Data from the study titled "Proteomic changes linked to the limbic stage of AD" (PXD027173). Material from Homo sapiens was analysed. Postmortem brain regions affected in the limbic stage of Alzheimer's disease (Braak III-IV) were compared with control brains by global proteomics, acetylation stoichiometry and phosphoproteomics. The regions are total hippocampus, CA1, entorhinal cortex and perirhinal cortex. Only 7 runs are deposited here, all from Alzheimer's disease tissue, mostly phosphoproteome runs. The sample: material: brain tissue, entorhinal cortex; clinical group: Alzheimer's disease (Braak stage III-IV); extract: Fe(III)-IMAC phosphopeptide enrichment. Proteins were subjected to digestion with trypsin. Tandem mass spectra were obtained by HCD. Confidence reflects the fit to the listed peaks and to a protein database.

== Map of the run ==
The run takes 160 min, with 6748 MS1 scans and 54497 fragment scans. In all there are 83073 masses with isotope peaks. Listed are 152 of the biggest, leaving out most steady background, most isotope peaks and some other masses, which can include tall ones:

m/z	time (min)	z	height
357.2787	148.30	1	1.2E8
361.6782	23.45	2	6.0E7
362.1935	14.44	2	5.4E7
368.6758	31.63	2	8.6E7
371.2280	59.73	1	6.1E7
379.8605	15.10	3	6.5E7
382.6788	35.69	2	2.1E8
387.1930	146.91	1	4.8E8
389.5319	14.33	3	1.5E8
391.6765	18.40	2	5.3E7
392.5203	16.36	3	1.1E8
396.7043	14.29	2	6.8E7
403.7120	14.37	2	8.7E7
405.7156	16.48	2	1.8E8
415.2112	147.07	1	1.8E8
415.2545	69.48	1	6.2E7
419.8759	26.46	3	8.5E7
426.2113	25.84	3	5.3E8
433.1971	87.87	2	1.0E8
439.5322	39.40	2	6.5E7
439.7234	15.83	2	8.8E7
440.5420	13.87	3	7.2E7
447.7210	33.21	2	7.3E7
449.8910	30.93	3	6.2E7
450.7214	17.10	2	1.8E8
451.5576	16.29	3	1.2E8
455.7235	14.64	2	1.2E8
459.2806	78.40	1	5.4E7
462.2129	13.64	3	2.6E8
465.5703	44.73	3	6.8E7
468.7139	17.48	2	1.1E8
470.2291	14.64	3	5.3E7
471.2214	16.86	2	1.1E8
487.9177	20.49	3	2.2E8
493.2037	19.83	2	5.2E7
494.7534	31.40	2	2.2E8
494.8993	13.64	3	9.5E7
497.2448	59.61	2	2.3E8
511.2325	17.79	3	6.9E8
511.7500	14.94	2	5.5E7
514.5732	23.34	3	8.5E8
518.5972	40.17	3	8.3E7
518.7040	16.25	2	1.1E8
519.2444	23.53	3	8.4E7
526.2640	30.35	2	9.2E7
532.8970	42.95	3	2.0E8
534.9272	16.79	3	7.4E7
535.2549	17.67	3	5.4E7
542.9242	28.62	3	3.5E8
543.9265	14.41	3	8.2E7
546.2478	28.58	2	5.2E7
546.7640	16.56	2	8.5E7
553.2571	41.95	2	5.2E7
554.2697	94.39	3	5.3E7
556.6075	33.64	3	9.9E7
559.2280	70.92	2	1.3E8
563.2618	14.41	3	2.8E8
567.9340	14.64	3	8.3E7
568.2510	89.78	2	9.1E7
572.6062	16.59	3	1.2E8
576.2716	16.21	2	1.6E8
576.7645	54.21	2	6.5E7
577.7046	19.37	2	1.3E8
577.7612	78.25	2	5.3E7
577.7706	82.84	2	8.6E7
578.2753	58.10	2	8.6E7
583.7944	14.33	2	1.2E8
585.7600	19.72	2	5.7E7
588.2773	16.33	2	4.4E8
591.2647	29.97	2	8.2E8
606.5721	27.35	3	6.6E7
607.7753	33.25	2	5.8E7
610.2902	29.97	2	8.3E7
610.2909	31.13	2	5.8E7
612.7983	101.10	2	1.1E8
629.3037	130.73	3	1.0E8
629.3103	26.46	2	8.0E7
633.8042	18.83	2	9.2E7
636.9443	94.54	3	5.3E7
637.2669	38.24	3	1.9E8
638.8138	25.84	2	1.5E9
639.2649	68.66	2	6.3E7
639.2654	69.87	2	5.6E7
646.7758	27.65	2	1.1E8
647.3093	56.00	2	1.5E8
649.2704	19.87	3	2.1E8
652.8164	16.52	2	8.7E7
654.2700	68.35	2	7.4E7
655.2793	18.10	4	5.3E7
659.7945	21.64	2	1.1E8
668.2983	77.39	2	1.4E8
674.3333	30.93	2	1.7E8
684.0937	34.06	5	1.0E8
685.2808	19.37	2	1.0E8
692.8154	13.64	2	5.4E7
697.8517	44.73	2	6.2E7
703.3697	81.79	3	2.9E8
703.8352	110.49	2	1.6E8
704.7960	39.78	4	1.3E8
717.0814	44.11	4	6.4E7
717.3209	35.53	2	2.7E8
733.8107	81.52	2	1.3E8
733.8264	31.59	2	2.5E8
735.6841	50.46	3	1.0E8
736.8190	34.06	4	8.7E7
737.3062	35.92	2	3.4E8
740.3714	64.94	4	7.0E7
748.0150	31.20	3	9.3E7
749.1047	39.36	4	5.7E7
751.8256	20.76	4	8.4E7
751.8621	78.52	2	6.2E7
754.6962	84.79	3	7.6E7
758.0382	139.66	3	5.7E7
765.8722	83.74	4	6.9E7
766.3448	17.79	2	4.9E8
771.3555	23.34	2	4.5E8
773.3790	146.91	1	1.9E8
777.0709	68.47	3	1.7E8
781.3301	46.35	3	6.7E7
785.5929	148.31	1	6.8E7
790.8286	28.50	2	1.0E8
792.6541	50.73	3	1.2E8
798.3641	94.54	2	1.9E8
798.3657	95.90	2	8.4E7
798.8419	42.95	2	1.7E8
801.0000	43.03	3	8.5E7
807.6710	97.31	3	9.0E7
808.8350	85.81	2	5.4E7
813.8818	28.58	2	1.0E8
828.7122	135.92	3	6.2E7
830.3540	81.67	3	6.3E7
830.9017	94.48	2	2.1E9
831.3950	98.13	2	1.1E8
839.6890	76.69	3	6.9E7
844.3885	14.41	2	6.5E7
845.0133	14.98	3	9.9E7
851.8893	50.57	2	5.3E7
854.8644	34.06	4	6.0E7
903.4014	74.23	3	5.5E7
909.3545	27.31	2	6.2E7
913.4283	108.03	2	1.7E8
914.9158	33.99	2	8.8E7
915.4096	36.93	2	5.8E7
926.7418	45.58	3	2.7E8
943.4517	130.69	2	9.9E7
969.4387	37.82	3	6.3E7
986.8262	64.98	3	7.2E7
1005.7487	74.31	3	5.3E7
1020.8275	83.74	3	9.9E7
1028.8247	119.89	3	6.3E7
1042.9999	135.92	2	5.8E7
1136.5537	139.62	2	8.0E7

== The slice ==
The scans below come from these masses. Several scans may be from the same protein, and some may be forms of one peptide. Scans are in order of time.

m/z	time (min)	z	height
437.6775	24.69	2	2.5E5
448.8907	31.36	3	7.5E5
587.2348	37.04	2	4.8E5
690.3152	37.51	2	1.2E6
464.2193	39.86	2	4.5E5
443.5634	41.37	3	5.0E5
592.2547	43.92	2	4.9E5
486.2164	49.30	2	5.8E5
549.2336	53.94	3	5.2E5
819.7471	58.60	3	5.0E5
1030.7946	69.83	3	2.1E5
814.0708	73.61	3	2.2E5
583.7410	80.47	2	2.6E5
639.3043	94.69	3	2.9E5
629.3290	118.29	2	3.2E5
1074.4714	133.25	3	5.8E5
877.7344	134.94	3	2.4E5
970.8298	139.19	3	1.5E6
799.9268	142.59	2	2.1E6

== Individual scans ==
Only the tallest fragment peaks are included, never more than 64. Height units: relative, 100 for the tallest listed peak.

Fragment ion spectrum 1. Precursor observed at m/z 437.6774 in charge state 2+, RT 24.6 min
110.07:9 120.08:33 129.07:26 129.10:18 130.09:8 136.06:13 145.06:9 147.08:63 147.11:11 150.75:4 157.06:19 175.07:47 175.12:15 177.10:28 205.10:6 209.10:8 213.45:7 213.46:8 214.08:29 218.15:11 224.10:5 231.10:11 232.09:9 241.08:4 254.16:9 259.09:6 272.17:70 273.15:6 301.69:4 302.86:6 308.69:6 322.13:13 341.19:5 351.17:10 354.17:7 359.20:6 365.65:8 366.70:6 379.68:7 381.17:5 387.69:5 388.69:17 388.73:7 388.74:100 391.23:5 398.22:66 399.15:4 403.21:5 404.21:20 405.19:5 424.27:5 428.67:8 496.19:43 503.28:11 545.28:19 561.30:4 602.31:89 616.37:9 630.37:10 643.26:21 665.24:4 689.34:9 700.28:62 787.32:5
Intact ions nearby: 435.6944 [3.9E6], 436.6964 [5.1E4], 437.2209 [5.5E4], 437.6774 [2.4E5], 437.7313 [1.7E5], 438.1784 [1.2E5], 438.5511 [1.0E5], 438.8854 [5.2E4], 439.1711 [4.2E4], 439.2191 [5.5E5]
Rank 1: SSGFGS[Phospho]PR
ID confidence: 99%
Source protein: Pleckstrin homology domain-containing family G member 3 (PLEKHG3, A1L390)
Fragment annotation: 175.12: y1 | 272.17: y2 | 496.19: y4 | 643.26: y5 | 322.13: y5^2 | 700.28: y6 | 787.32: y7 | 175.07: b2 | 232.09: b3 | 254.16: y2-18 | 341.19: y3-98 | 398.22: y4-98 | 545.28: y5-98 | 273.15: y5-98^2 | 602.31: y6-98 | 689.34: y7-98 | 157.06: b2-18 | 214.08: b3-18 | 147.08: a2 | 388.69: precursor-98^2 | 428.67: precursor-18^2 | 145.06: int. SG | 177.10: int. GF-28 | 205.10: int. GF | 120.08: immonium F

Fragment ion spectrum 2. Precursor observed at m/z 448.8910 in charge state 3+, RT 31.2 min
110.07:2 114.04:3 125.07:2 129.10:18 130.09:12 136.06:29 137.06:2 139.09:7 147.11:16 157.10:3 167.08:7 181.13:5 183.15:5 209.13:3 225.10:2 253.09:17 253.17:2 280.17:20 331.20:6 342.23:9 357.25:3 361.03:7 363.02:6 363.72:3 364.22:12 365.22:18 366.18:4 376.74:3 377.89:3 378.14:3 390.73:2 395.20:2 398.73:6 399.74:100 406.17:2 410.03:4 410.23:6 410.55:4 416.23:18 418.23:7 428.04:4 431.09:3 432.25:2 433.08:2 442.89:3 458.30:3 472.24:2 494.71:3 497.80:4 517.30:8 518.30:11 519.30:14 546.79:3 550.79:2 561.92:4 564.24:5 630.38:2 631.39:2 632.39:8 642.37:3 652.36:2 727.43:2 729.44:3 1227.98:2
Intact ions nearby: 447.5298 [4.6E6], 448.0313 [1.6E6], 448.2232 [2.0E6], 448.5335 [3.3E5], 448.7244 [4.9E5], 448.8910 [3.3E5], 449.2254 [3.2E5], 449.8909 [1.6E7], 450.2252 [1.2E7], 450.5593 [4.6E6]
Rank 1: DHIES[Phospho]PKTPIK
ID confidence: 99%
Source protein: Calmodulin-regulated spectrin-associated protein 2 (CAMSAP2, Q08AD1)
Fragment annotation: 147.11: y1 | 357.25: y3 | 458.30: y4 | 342.23: y6^2 | 546.79: y9^2 | 410.55: y10^3 | 253.09: b2 | 366.18: b3 | 494.71: b8^2 | 129.10: y1-18 | 130.09: y1-17 | 376.74: y7-98^2 | 497.80: y9-98^2 | 564.24: b5-98 | 395.20: b7-98^2 | 550.79: b10-98^2 | 225.10: a2 | 416.23: precursor-98^3 | 442.89: precursor-18^3 | 110.07: immonium H

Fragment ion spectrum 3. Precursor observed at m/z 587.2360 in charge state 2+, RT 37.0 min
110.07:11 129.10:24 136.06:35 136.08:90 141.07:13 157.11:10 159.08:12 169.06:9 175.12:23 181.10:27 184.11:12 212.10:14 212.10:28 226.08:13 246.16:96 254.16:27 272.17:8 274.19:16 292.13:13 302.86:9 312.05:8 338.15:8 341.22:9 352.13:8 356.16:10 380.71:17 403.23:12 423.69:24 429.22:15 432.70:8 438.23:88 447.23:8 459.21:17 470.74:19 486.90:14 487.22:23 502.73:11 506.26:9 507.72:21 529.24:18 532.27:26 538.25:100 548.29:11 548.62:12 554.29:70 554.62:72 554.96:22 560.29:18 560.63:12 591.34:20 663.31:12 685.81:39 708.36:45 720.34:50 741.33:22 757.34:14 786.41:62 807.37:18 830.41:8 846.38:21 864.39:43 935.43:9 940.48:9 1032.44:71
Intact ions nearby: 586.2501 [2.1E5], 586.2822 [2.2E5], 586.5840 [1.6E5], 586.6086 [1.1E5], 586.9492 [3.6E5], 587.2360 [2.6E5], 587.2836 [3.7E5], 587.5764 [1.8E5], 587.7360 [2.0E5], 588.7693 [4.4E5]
Rank 1: AS[Phospho]AGSGMEEVR
ID confidence: 99%
Source protein: Transmembrane protein 47 (TMEM47, Q9BQJ4)
Fragment annotation: 175.12: y1 | 274.19: y2 | 403.23: y3 | 532.27: y4 | 663.31: y5 | 720.34: y6 | 807.37: y7 | 864.39: y8 | 432.70: y8^2 | 935.43: y9 | 157.11: y1-18 | 846.38: y8-18 | 423.69: y8-18^2 | 459.21: y9-18^2 | 502.73: y10-98^2 | 141.07: b2-98 | 212.10: b3-98 | 356.16: b5-98 | 538.25: precursor-98^2

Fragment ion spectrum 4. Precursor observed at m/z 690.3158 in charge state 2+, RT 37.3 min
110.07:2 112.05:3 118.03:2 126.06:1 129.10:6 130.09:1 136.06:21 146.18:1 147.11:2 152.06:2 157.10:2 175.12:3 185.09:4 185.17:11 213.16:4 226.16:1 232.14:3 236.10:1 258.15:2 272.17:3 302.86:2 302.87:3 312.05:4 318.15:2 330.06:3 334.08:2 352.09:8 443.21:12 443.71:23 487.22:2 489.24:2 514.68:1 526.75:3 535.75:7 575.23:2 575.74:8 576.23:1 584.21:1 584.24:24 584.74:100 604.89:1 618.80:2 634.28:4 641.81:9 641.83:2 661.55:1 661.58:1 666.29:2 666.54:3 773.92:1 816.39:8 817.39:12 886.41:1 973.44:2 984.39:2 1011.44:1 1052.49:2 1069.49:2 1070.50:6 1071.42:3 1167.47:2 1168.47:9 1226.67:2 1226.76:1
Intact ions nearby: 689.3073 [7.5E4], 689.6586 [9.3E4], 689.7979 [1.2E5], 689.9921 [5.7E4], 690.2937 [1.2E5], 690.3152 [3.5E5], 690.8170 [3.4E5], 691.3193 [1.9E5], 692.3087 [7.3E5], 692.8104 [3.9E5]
Rank 1: IVPSS[Phospho]PTEQEGR
ID confidence: 60%
Source protein: TP53-binding protein 1 (TP53BP1, Q12888), if the peptide is right
Fragment annotation: 175.12: y1 | 232.14: y2 | 489.24: y4 | 816.39: y7 | 1167.47: y10 | 584.24: y10^2 | 213.16: b2 | 443.21: y8-98^2 | 1069.49: y10-98 | 575.23: y10-18^2 | 185.17: a2 | 334.08: int. PSS[Phospho]-18 | 352.09: int. PSS[Phospho]

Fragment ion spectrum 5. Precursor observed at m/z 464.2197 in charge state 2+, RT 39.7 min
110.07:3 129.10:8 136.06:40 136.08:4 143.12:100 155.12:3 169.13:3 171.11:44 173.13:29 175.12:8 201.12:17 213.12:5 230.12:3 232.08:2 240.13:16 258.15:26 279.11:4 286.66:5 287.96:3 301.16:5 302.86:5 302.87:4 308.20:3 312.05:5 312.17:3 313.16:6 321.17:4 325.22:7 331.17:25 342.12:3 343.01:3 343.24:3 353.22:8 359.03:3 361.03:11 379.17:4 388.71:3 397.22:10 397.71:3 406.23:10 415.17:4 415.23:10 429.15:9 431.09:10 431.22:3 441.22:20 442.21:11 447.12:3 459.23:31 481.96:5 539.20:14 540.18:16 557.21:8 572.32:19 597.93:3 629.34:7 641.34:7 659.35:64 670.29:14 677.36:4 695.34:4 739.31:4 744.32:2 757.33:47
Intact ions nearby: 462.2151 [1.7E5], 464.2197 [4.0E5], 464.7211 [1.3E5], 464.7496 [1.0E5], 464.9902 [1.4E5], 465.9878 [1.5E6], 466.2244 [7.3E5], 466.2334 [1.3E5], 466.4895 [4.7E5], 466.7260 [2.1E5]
Rank 1: GLSLQSS[Phospho]R
ID confidence: 90%
Alternative assignments: GLSLQS[Phospho]SR (confidence 5%)
Source protein: Fasciculation and elongation protein zeta-1 (FEZ1, Q99689)
Fragment annotation, assuming the first: 175.12: y1 | 342.12: y2 | 429.15: y3 | 557.21: y4 | 279.11: y4^2 | 670.29: y5 | 757.33: y6 | 379.17: y6^2 | 171.11: b2 | 258.15: b3 | 331.17: y3-98 | 459.23: y4-98 | 539.20: y4-18 | 540.18: y4-17 | 230.12: y4-98^2 | 572.32: y5-98 | 286.66: y5-98^2 | 659.35: y6-98 | 739.31: y6-18 | 240.13: b3-18 | 353.22: b4-18 | 143.12: a2 | 415.23: precursor-98^2 | 173.13: int. LS-28 | 201.12: int. LS

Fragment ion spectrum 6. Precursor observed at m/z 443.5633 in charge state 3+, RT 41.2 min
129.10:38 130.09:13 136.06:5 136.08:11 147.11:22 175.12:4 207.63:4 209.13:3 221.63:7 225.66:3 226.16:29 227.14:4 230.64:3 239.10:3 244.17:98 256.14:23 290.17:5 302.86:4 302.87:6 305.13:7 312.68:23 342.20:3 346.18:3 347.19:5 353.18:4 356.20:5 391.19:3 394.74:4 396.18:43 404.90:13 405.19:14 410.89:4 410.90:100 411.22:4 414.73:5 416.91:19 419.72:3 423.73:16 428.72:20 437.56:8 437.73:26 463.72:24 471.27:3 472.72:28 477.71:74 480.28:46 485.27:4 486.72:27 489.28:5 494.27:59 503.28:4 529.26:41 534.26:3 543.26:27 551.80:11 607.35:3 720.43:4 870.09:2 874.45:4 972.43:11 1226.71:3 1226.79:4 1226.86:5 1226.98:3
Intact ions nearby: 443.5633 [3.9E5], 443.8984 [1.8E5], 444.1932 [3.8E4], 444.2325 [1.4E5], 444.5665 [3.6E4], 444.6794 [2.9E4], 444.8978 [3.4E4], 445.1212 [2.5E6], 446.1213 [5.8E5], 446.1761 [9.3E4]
Rank 1: RRES[Phospho]LSYIPK
ID confidence: 99%
Source protein: Pleckstrin homology domain-containing family G member 3 (PLEKHG3, A1L390)
Fragment annotation: 147.11: y1 | 244.17: y2 | 607.35: y5 | 720.43: y6 | 221.63: b3^2 | 305.13: b4^2 | 405.19: b6^2 | 972.43: b7 | 486.72: b7^2 | 543.26: b8^2 | 129.10: y1-18 | 130.09: y1-17 | 226.16: y2-18 | 227.14: y2-17 | 256.14: b4-98^2 | 312.68: b5-98^2 | 356.20: b6-98^2 | 396.18: b6-18^2 | 874.45: b7-98 | 437.73: b7-98^2 | 477.71: b7-18^2 | 494.27: b8-98^2 | 534.26: b8-18^2 | 410.90: precursor-98^3 | 437.56: precursor-18^3 | 136.08: immonium Y

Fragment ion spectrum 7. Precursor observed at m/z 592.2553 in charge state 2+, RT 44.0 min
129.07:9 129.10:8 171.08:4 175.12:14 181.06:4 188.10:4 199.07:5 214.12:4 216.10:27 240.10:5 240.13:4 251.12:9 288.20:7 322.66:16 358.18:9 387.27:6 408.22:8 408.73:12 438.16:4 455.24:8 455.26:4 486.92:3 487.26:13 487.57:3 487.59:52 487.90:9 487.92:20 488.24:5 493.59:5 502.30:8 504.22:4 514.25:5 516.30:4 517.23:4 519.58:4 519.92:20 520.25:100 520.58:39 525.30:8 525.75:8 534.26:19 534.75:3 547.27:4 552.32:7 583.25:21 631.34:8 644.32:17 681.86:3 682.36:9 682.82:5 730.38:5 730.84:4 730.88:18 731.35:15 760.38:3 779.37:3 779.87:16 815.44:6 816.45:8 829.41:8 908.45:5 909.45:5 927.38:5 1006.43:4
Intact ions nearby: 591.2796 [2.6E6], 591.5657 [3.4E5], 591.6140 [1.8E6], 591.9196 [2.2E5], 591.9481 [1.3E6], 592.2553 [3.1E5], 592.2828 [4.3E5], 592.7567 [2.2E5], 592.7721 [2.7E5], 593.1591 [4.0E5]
Rank 1: QQS[Phospho]EEDVLR
ID confidence: 90%
Source protein: CUGBP Elav-like family member 5 (CELF5, Q8N6W0)
Fragment annotation: 175.12: y1 | 288.20: y2 | 387.27: y3 | 502.30: y4 | 631.34: y5 | 760.38: y6 | 927.38: y7 | 829.41: y7-98 | 240.10: b2-17 | 583.25: precursor-18^2

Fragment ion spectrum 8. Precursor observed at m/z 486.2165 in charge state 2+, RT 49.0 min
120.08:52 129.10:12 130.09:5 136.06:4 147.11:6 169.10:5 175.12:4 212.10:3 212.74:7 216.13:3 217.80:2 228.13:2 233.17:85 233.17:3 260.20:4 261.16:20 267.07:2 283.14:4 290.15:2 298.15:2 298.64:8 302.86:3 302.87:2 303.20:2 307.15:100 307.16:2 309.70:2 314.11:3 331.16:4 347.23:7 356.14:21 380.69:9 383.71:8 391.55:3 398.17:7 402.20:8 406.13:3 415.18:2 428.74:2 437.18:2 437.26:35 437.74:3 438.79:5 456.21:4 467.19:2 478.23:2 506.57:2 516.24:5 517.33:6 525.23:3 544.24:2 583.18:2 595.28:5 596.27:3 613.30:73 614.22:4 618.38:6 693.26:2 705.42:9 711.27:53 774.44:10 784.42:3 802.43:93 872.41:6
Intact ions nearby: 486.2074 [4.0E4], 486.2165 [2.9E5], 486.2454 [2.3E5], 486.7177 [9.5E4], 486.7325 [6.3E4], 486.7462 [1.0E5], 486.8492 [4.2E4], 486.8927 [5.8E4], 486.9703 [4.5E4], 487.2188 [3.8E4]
Rank 1: LFPNADS[Phospho]K
ID confidence: 99%
Source protein: Mitogen-activated protein kinase 1 (MAPK1, P28482)
Fragment annotation: 147.11: y1 | 314.11: y2 | 614.22: y5 | 711.27: y6 | 356.14: y6^2 | 261.16: b2 | 129.10: y1-18 | 130.09: y1-17 | 216.13: y2-98 | 331.16: y3-98 | 402.20: y4-98 | 516.24: y5-98 | 613.30: y6-98 | 693.26: y6-18 | 307.15: y6-98^2 | 380.69: y7-98^2 | 233.17: a2 | 212.10: int. PN | 283.14: int. PNA | 398.17: int. PNAD | 120.08: immonium F

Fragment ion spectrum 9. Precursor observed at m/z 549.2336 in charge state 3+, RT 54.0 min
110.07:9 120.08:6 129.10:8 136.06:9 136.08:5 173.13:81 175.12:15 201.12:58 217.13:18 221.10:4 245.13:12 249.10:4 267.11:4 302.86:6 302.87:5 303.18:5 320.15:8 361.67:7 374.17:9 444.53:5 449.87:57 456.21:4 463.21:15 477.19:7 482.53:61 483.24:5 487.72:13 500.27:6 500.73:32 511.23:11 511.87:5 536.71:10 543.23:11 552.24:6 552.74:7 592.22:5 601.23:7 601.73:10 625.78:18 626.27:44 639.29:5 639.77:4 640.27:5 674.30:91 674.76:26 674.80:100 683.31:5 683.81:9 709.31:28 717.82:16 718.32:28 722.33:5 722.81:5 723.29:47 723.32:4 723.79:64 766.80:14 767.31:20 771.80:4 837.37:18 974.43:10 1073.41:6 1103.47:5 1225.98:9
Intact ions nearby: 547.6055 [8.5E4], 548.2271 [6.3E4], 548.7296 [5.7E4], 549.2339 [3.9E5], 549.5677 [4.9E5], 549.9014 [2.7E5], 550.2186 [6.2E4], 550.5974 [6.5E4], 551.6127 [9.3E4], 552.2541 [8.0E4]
Rank 1: ISPFEHQT[Phospho]YC[Carbamidomethyl]QR
ID confidence: 99%
Source protein: Mitogen-activated protein kinase 1 (MAPK1, P28482) (or a close relative)
Fragment annotation: 175.12: y1 | 303.18: y2 | 463.21: y3 | 626.27: y4 | 536.71: y7^2 | 601.23: y8^2 | 674.76: y9^2 | 723.29: y10^2 | 482.53: y10^3 | 766.80: y11^2 | 201.12: b2 | 709.31: y5-98 | 837.37: y6-98 | 974.43: y7-98 | 487.72: y7-98^2 | 1103.47: y8-98 | 552.24: y8-98^2 | 592.22: y8-18^2 | 625.78: y9-98^2 | 674.30: y10-98^2 | 717.82: y11-98^2 | 173.13: a2 | 543.23: precursor-18^3 | 217.13: int. PF-28 | 245.13: int. PF | 249.10: int. EH-18 | 267.11: int. EH | 374.17: int. PFE | 511.23: int. PFEH | 639.29: int. PFEHQ | 110.07: immonium H | 120.08: immonium F | 136.08: immonium Y | 552.74: y8-98^2 isotope | 674.80: y10-98^2 isotope | 723.79: y10^2 isotope | 767.31: y11^2 isotope

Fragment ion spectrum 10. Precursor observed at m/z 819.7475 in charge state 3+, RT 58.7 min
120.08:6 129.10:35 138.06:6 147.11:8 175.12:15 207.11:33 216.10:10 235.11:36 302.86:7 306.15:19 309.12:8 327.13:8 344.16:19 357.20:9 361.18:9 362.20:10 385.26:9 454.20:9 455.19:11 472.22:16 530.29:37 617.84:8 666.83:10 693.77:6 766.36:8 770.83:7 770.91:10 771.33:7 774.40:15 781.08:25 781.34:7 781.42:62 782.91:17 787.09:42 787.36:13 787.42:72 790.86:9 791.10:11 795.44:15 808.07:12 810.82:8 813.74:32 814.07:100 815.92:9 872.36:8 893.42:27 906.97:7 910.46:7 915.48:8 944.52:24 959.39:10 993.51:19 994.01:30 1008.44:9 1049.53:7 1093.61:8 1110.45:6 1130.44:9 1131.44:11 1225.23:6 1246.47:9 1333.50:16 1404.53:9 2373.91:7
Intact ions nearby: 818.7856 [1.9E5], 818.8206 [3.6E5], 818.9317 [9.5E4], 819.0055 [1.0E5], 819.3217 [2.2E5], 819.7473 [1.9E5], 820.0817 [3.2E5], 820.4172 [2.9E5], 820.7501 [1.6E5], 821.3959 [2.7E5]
Rank 1: QSQQPMKPISPVKDPVS[Phospho]PASQK
ID confidence: 90%
Source protein: TP53-binding protein 1 (TP53BP1, Q12888)
Fragment annotation: 147.11: y1 | 362.20: y3 | 530.29: y5 | 893.42: y8 | 1008.44: y9 | 666.83: y12^2 | 993.51: y18^2 | 216.10: b2 | 344.16: b3 | 472.22: b4 | 782.91: b14^2 | 129.10: y1-18 | 795.44: y8-98 | 910.46: y9-98 | 617.84: y12-98^2 | 944.52: y18-98^2 | 327.13: b3-17 | 454.20: b4-18 | 455.19: b4-17 | 774.40: b14-17^2 | 915.48: b17-98^2 | 787.09: precursor-98^3 | 813.74: precursor-18^3 | 814.07: precursor-17^3 | 357.20: int. PMK | 787.42: precursor-98^3 isotope | 994.01: y18^2 isotope

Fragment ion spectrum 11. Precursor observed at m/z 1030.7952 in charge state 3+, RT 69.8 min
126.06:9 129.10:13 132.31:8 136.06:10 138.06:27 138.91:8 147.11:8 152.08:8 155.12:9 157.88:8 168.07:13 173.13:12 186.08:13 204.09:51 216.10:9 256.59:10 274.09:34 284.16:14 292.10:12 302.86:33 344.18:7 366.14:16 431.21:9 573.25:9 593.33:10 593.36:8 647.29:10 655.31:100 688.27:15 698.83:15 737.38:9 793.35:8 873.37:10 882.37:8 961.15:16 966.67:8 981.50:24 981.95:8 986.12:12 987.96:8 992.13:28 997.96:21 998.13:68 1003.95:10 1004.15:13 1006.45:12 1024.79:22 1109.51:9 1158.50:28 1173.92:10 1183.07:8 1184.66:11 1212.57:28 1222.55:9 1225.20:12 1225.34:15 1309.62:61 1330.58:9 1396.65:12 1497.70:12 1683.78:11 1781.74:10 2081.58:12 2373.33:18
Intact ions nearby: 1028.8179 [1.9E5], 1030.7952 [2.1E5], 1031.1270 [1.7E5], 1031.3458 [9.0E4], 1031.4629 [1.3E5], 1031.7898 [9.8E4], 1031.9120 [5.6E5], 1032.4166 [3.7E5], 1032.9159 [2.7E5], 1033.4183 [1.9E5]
Rank 1: STLESEKPGS[Phospho]PEAAETSPPSNIIDHC[Carbamidomethyl]EK
ID confidence: 90%
Source protein: Remodeling and spacing factor 1 (RSF1, Q96T23)
Fragment annotation: 147.11: y1 | 573.25: y4 | 688.27: y5 | 1212.57: y10 | 1309.62: y11 | 655.31: y11^2 | 1396.65: y12 | 698.83: y12^2 | 1497.70: y13 | 997.96: y18^2 | 1158.50: y21^2 | 1222.55: y22^2 | 1330.58: y24^2 | 431.21: b4 | 647.29: b6 | 1781.74: b17 | 129.10: y1-18 | 1109.51: y21-98^2 | 284.16: b3-18 | 1683.78: b17-98 | 882.37: b17-18^2 | 998.13: precursor-98^3 | 1024.79: precursor-18^3 | 344.18: int. TLE

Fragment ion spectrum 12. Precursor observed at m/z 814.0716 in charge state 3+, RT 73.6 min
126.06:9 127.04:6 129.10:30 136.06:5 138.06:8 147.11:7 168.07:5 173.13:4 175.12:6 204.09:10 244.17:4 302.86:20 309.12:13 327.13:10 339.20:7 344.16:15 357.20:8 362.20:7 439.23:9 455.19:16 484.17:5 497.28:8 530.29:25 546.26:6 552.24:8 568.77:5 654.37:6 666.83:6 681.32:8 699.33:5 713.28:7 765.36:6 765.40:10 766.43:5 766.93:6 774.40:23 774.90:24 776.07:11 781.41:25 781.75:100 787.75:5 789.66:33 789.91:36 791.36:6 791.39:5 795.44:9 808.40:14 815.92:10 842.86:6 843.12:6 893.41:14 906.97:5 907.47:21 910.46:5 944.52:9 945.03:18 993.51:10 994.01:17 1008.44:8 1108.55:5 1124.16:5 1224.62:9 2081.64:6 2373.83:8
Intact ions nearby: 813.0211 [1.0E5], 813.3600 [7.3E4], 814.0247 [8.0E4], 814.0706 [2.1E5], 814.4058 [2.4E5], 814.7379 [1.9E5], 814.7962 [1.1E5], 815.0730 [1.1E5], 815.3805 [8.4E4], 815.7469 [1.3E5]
Compared with scan 10, this peptide measures about 17.03 Da lighter. Shared peaks include scan 10's y1, y3, y5, y8, y9, y12^2 and y18^2. Shifted by that mass, divided by the ion's charge: that scan's b3 to 327.13, b4 to 455.19, b14^2 to 774.40.
Rank 1: [Gln->pyro-Glu]-QSQQPMKPISPVKDPVS[Phospho]PASQK
ID confidence: 99%
Source protein: TP53-binding protein 1 (TP53BP1, Q12888)
Fragment annotation: 147.11: y1 | 362.20: y3 | 530.29: y5 | 893.41: y8 | 1008.44: y9 | 568.77: y10^2 | 666.83: y12^2 | 993.51: y18^2 | 327.13: b3 | 455.19: b4 | 552.24: b5 | 1108.55: b10 | 774.40: b14^2 | 129.10: y1-18 | 795.44: y8-98 | 910.46: y9-98 | 766.43: y15-98^2 | 944.52: y18-98^2 | 309.12: b3-18 | 546.26: b10-17^2 | 906.97: b17-98^2 | 781.41: precursor-98^3 | 808.40: precursor-17^3 | 344.16: int. SQQ | 357.20: int. PMK | 654.37: int. PMKPIS | 766.93: y15-98^2 isotope | 774.90: b14^2 isotope | 945.03: y18-98^2 isotope | 994.01: y18^2 isotope

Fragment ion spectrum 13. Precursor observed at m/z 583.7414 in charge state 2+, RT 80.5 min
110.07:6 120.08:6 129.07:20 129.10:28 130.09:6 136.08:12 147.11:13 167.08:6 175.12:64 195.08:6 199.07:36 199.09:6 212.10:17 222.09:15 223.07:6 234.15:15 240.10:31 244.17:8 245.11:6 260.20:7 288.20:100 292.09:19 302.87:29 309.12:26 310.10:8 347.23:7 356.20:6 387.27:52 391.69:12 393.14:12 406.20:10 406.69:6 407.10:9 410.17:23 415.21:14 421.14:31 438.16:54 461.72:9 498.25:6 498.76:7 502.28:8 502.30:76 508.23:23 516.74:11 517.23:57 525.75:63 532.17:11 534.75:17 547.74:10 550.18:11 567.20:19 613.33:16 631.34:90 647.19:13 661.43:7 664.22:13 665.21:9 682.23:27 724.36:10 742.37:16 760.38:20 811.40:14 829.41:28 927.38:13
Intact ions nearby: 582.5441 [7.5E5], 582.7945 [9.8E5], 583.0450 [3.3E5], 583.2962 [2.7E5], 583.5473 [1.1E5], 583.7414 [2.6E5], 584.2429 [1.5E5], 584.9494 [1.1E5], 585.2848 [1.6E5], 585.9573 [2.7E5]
Against scan 7, this peptide measures about 17.03 Da lighter. Shared peaks include scan 7's y1, y2, y3, y4, y5, y6 and y7.
Rank 1: [Gln->pyro-Glu]-QQS[Phospho]EEDVLR
ID confidence: 99%
Source protein: CUGBP Elav-like family member 5 (CELF5, Q8N6W0)
Fragment annotation: 175.12: y1 | 288.20: y2 | 387.27: y3 | 502.30: y4 | 631.34: y5 | 760.38: y6 | 927.38: y7 | 240.10: b2 | 407.10: b3 | 613.33: y5-18 | 742.37: y6-18 | 829.41: y7-98 | 415.21: y7-98^2 | 222.09: b2-18 | 223.07: b2-17 | 309.12: b3-98 | 438.16: b4-98 | 567.20: b5-98 | 682.23: b6-98 | 212.10: a2 | 534.75: precursor-98^2

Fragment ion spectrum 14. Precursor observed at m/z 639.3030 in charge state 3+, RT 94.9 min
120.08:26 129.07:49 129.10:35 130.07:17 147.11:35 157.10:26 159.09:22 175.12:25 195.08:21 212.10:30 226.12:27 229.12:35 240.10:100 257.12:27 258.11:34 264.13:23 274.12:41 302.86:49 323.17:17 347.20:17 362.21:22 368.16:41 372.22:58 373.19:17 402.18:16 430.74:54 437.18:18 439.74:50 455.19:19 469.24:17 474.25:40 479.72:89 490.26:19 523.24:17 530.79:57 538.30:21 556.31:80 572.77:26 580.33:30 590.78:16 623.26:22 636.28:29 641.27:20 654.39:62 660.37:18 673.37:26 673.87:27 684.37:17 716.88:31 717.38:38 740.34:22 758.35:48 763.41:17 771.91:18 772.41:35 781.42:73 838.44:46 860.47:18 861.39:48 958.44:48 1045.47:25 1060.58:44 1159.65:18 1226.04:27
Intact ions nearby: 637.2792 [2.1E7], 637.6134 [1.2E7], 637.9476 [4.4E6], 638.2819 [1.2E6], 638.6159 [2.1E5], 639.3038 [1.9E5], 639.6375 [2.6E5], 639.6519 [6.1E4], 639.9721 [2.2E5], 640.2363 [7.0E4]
Rank 1: EQQSWVISPPQPS[Phospho]PQK
ID confidence: 95%
Source protein: Calmodulin-regulated spectrin-associated protein 2 (CAMSAP2, Q08AD1)
Fragment annotation: 147.11: y1 | 372.22: y3 | 636.28: y5 | 861.39: y7 | 958.44: y8 | 479.72: y8^2 | 1045.47: y9 | 523.24: y9^2 | 258.11: b2 | 758.35: b6 | 129.10: y1-18 | 538.30: y5-98 | 763.41: y7-98 | 860.47: y8-98 | 430.74: y8-98^2 | 474.25: y9-98^2 | 1060.58: y10-98 | 530.79: y10-98^2 | 1159.65: y11-98 | 580.33: y11-98^2 | 673.37: y12-98^2 | 716.88: y13-98^2 | 240.10: b2-18 | 368.16: b3-18 | 455.19: b4-18 | 641.27: b5-18 | 740.34: b6-18 | 226.12: int. PQ | 257.12: int. QQ | 274.12: int. SW | 323.17: int. PPQ | 373.19: int. SWV | 402.18: int. QSW | 159.09: immonium W | 673.87: y12-98^2 isotope | 717.38: y13-98^2 isotope

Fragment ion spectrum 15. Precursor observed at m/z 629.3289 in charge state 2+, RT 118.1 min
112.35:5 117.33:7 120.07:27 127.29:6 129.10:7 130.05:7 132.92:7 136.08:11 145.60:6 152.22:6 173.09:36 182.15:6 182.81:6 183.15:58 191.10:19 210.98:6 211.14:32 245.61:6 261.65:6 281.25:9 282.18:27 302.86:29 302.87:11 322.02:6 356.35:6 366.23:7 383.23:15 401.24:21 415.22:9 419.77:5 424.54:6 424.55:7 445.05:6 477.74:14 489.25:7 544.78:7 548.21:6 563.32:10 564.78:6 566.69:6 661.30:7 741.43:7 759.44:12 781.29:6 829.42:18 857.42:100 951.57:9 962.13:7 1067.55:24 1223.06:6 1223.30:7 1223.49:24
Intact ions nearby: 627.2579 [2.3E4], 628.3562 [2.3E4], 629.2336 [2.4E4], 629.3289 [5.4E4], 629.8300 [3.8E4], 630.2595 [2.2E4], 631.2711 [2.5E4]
Rank 1: IPVPSS[Phospho]PVPIAT
ID confidence: 60%
Alternative assignments: IPVPS[Phospho]SPVPIAT (confidence 25%)
Source protein: Major facilitator superfamily domain-containing protein 6 (MFSD6, Q6ZSS7)
Fragment annotation, assuming the first: 120.07: y1 | 191.10: y2 | 401.24: y4 | 211.14: b2 | 661.30: b6 | 857.42: b8 | 1067.55: b10 | 173.09: y2-18 | 383.23: y4-18 | 563.32: b6-98 | 759.44: b8-98 | 183.15: a2 | 829.42: a8 | 282.18: int. PIA | 548.21: int. PVPSS[Phospho]

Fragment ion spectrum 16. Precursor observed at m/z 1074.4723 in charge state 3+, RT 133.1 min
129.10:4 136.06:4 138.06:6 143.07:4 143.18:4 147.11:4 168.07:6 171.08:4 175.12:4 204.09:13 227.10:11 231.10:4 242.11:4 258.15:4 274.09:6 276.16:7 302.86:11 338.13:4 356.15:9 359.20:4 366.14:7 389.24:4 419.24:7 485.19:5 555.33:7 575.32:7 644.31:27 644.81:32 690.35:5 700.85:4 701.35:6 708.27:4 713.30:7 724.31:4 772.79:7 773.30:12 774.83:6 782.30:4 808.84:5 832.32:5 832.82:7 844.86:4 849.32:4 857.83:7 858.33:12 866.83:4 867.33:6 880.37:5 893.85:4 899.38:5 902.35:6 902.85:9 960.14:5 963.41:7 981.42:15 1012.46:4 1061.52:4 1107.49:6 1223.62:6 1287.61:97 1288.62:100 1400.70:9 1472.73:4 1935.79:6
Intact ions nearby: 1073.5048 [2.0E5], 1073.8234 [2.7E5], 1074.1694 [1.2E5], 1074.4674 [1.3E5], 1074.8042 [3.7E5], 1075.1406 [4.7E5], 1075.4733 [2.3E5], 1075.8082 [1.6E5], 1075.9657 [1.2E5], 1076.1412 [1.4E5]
Rank 1: EPEPPSNETPS[Phospho]STETSAIPEEEIDWIEK
ID confidence: 25%
Alternative assignments: EPEPPSNETPSS[Phospho]TETSAIPEEEIDWIEK (confidence 25%); EPEPPSNETPSST[Phospho]ETSAIPEEEIDWIEK (confidence 15%); EPEPPSNETPSSTET[Phospho]SAIPEEEIDWIEK (confidence 10%)
Source protein: Major facilitator superfamily domain-containing protein 6 (MFSD6, Q6ZSS7), if the peptide is right
Fragment annotation, assuming the first: 147.11: y1 | 276.16: y2 | 389.24: y3 | 575.32: y4 | 690.35: y5 | 1061.52: y8 | 1287.61: y10 | 644.31: y10^2 | 1400.70: y11 | 700.85: y11^2 | 227.10: b2 | 356.15: b3 | 880.37: b8 | 981.42: b9 | 129.10: y1-18 | 258.15: y2-18 | 338.13: b3-18 | 963.41: b9-18 | 485.19: int. PEEE | 713.30: int. PEEEID | 644.81: y10^2 isotope | 701.35: y11^2 isotope | 1288.62: y10 isotope

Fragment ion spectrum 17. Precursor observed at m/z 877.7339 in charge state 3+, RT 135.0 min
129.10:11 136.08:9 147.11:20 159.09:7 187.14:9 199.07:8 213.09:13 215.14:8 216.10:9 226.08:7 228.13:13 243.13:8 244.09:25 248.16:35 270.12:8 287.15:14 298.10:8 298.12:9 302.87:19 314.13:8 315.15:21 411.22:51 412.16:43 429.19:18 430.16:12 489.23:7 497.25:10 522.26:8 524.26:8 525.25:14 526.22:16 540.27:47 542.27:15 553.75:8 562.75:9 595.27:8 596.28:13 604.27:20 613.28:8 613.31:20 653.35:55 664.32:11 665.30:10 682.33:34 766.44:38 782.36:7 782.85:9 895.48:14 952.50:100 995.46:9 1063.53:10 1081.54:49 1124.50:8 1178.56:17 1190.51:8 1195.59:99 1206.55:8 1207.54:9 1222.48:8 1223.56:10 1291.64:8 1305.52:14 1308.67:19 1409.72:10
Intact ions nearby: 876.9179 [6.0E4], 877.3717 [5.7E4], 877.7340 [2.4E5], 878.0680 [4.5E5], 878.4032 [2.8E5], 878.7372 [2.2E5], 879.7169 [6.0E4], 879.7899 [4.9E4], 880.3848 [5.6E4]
Rank 1: QWNLAS[Phospho]PSEETLNEGEILEYTK
ID confidence: 90%
Alternative assignments: QWNLASPS[Phospho]EETLNEGEILEYTK (confidence 10%)
Source protein: Calmodulin-regulated spectrin-associated protein 2 (CAMSAP2, Q08AD1)
Fragment annotation, assuming the first: 147.11: y1 | 248.16: y2 | 411.22: y3 | 540.27: y4 | 653.35: y5 | 766.44: y6 | 895.48: y7 | 952.50: y8 | 1081.54: y9 | 1195.59: y10 | 1308.67: y11 | 1409.72: y12 | 315.15: b2 | 429.19: b3 | 542.27: b4 | 613.31: b5 | 1222.48: b10 | 129.10: y1-18 | 522.26: y4-18 | 1063.53: y9-18 | 1178.56: y10-17 | 1291.64: y11-17 | 298.12: b2-17 | 412.16: b3-17 | 524.26: b4-18 | 525.25: b4-17 | 596.28: b5-17 | 682.33: b6-98 | 995.46: b9-98 | 1124.50: b10-98 | 1305.52: b11-18 | 287.15: a2 | 187.14: int. TL-28 | 215.14: int. TL | 216.10: int. NE-28 | 226.08: int. NE-18 | 228.13: int. NL | 243.13: int. EI | 244.09: int. NE | 314.13: int. PSE | 430.16: int. NEGE | 136.08: immonium Y | 159.09: immonium W

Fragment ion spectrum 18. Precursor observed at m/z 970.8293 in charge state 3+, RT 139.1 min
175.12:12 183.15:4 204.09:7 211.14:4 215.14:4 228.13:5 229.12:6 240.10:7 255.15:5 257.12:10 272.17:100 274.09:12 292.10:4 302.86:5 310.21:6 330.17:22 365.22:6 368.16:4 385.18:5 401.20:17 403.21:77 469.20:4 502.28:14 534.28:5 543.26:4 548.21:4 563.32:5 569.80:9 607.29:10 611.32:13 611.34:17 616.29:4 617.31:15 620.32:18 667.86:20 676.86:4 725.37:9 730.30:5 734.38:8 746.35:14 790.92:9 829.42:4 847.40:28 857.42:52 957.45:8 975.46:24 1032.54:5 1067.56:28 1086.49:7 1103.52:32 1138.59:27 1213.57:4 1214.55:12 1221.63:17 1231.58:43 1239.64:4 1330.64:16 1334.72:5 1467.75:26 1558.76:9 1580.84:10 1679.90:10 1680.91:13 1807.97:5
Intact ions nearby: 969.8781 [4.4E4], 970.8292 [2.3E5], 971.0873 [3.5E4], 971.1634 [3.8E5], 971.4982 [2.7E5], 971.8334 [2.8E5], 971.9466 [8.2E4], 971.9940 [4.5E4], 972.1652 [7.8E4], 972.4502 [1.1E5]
Rank 1: IPVPSS[Phospho]PVPIATIDLVQQQTEDVMPR
ID confidence: 70%
Alternative assignments: IPVPS[Phospho]SPVPIATIDLVQQQTEDVMPR (confidence 25%)
Source protein: Major facilitator superfamily domain-containing protein 6 (MFSD6, Q6ZSS7)
Fragment annotation, assuming the first: 175.12: y1 | 272.17: y2 | 403.21: y3 | 502.28: y4 | 617.31: y5 | 746.35: y6 | 847.40: y7 | 975.46: y8 | 1103.52: y9 | 1231.58: y10 | 616.29: y10^2 | 1330.64: y11 | 1558.76: y13 | 211.14: b2 | 310.21: b3 | 857.42: b8 | 1067.56: b10 | 1138.59: b11 | 1239.64: b12 | 1467.75: b14 | 1580.84: b15 | 1679.90: b16 | 1807.97: b17 | 255.15: y2-17 | 957.45: y8-18 | 1086.49: y9-17 | 543.26: y9-18^2 | 1213.57: y10-18 | 1214.55: y10-17 | 607.29: y10-18^2 | 563.32: b6-98 | 1221.63: b12-18 | 1334.72: b13-18 | 183.15: a2 | 829.42: a8 | 215.14: int. TI | 228.13: int. VQ | 229.12: int. ID | 257.12: int. QQ | 330.17: int. TID | 385.18: int. QQQ | 401.20: int. ATID | 548.21: int. PVPSS[Phospho] | 611.34: int. PIATID | 1680.91: b16 isotope

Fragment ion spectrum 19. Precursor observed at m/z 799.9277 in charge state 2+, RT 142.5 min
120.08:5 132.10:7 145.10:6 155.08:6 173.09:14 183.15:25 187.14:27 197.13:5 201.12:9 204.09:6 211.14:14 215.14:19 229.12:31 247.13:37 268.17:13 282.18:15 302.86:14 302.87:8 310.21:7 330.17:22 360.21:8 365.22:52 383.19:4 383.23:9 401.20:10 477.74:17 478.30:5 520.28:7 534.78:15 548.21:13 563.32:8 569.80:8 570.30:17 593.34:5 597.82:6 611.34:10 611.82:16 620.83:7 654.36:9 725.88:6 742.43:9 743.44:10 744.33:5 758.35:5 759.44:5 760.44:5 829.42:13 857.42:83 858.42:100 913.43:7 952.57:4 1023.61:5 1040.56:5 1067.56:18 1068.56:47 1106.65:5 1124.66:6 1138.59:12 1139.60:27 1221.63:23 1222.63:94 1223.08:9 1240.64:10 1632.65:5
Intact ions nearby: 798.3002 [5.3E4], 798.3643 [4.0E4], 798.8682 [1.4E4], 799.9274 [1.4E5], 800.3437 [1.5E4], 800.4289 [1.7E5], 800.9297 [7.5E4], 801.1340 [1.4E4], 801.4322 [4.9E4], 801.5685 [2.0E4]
Rank 1: IPVPSS[Phospho]PVPIATIDL
ID confidence: 70%
Alternative assignments: IPVPS[Phospho]SPVPIATIDL (confidence 25%)
Source protein: Major facilitator superfamily domain-containing protein 6 (MFSD6, Q6ZSS7)
Fragment annotation, assuming the first: 132.10: y1 | 247.13: y2 | 360.21: y3 | 742.43: y7 | 211.14: b2 | 310.21: b3 | 758.35: b7 | 857.42: b8 | 1067.56: b10 | 1138.59: b11 | 229.12: y2-18 | 563.32: b6-98 | 759.44: b8-98 | 1221.63: b12-18 | 183.15: a2 | 829.42: a8 | 282.18: int. PIA | 330.17: int. TID | 383.23: int. PIAT | 401.20: int. ATID | 478.30: int. PVPIA | 548.21: int. PVPSS[Phospho] | 611.34: int. PIATID

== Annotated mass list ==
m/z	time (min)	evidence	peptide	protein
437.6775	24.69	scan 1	SSGFGS[Phospho]PR	PLEKHG3
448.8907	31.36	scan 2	DHIES[Phospho]PKTPIK	CAMSAP2
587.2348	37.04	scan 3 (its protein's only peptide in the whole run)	AS[Phospho]AGSGMEEVR	TMEM47 (rests on one peptide)
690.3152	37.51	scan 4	IVPSS[Phospho]PTEQEGR (uncertain)	TP53BP1, if the peptide is right
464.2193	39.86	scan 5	GLSLQSS[Phospho]R (site uncertain)	FEZ1
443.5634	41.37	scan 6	RRES[Phospho]LSYIPK	PLEKHG3
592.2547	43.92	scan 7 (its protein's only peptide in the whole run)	QQS[Phospho]EEDVLR	CELF5 (rests on one peptide)
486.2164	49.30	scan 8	LFPNADS[Phospho]K	MAPK1
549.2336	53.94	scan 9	ISPFEHQT[Phospho]YC[Carbamidomethyl]QR	MAPK1 (or a close relative)
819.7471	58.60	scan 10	QSQQPMKPISPVKDPVS[Phospho]PASQK	TP53BP1
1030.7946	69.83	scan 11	STLESEKPGS[Phospho]PEAAETSPPSNIIDHC[Carbamidomethyl]EK	RSF1
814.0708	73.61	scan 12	[Gln->pyro-Glu]-QSQQPMKPISPVKDPVS[Phospho]PASQK	TP53BP1
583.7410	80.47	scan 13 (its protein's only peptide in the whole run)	[Gln->pyro-Glu]-QQS[Phospho]EEDVLR	CELF5 (rests on one peptide)
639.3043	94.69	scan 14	EQQSWVISPPQPS[Phospho]PQK	CAMSAP2
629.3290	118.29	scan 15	IPVPSS[Phospho]PVPIAT (site uncertain)	MFSD6
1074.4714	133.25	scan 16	EPEPPSNETPS[Phospho]STETSAIPEEEIDWIEK (only a guess)	MFSD6, if the peptide is right
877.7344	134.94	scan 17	QWNLAS[Phospho]PSEETLNEGEILEYTK (site uncertain)	CAMSAP2
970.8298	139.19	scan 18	IPVPSS[Phospho]PVPIATIDLVQQQTEDVMPR (site uncertain)	MFSD6
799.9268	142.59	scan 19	IPVPSS[Phospho]PVPIATIDL (site uncertain)	MFSD6

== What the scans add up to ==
- Scans 1 and 6: 2 peptides of Pleckstrin homology domain-containing family G member 3 (PLEKHG3, A1L390). These scans cover residues 626-633 and 738-747 of its 1219 residues.
- Scans 2, 14 and 17: 3 peptides of Calmodulin-regulated spectrin-associated protein 2 (CAMSAP2, Q08AD1). These scans cover residues 872-893, 924-939 and 1272-1282 of its 1489 residues.
- Scans 8 and 9: 2 peptides of Mitogen-activated protein kinase 1 (MAPK1, P28482). These scans cover residues 56-67 and 278-285 of its 360 residues. 1 of the peptides could also come from a close relative.
- Scans 15, 18 and 19: 3 peptides of Major facilitator superfamily domain-containing protein 6 (MFSD6, Q6ZSS7). These scans cover residues 639-664 of its 791 residues. Scan 16 may belong here too.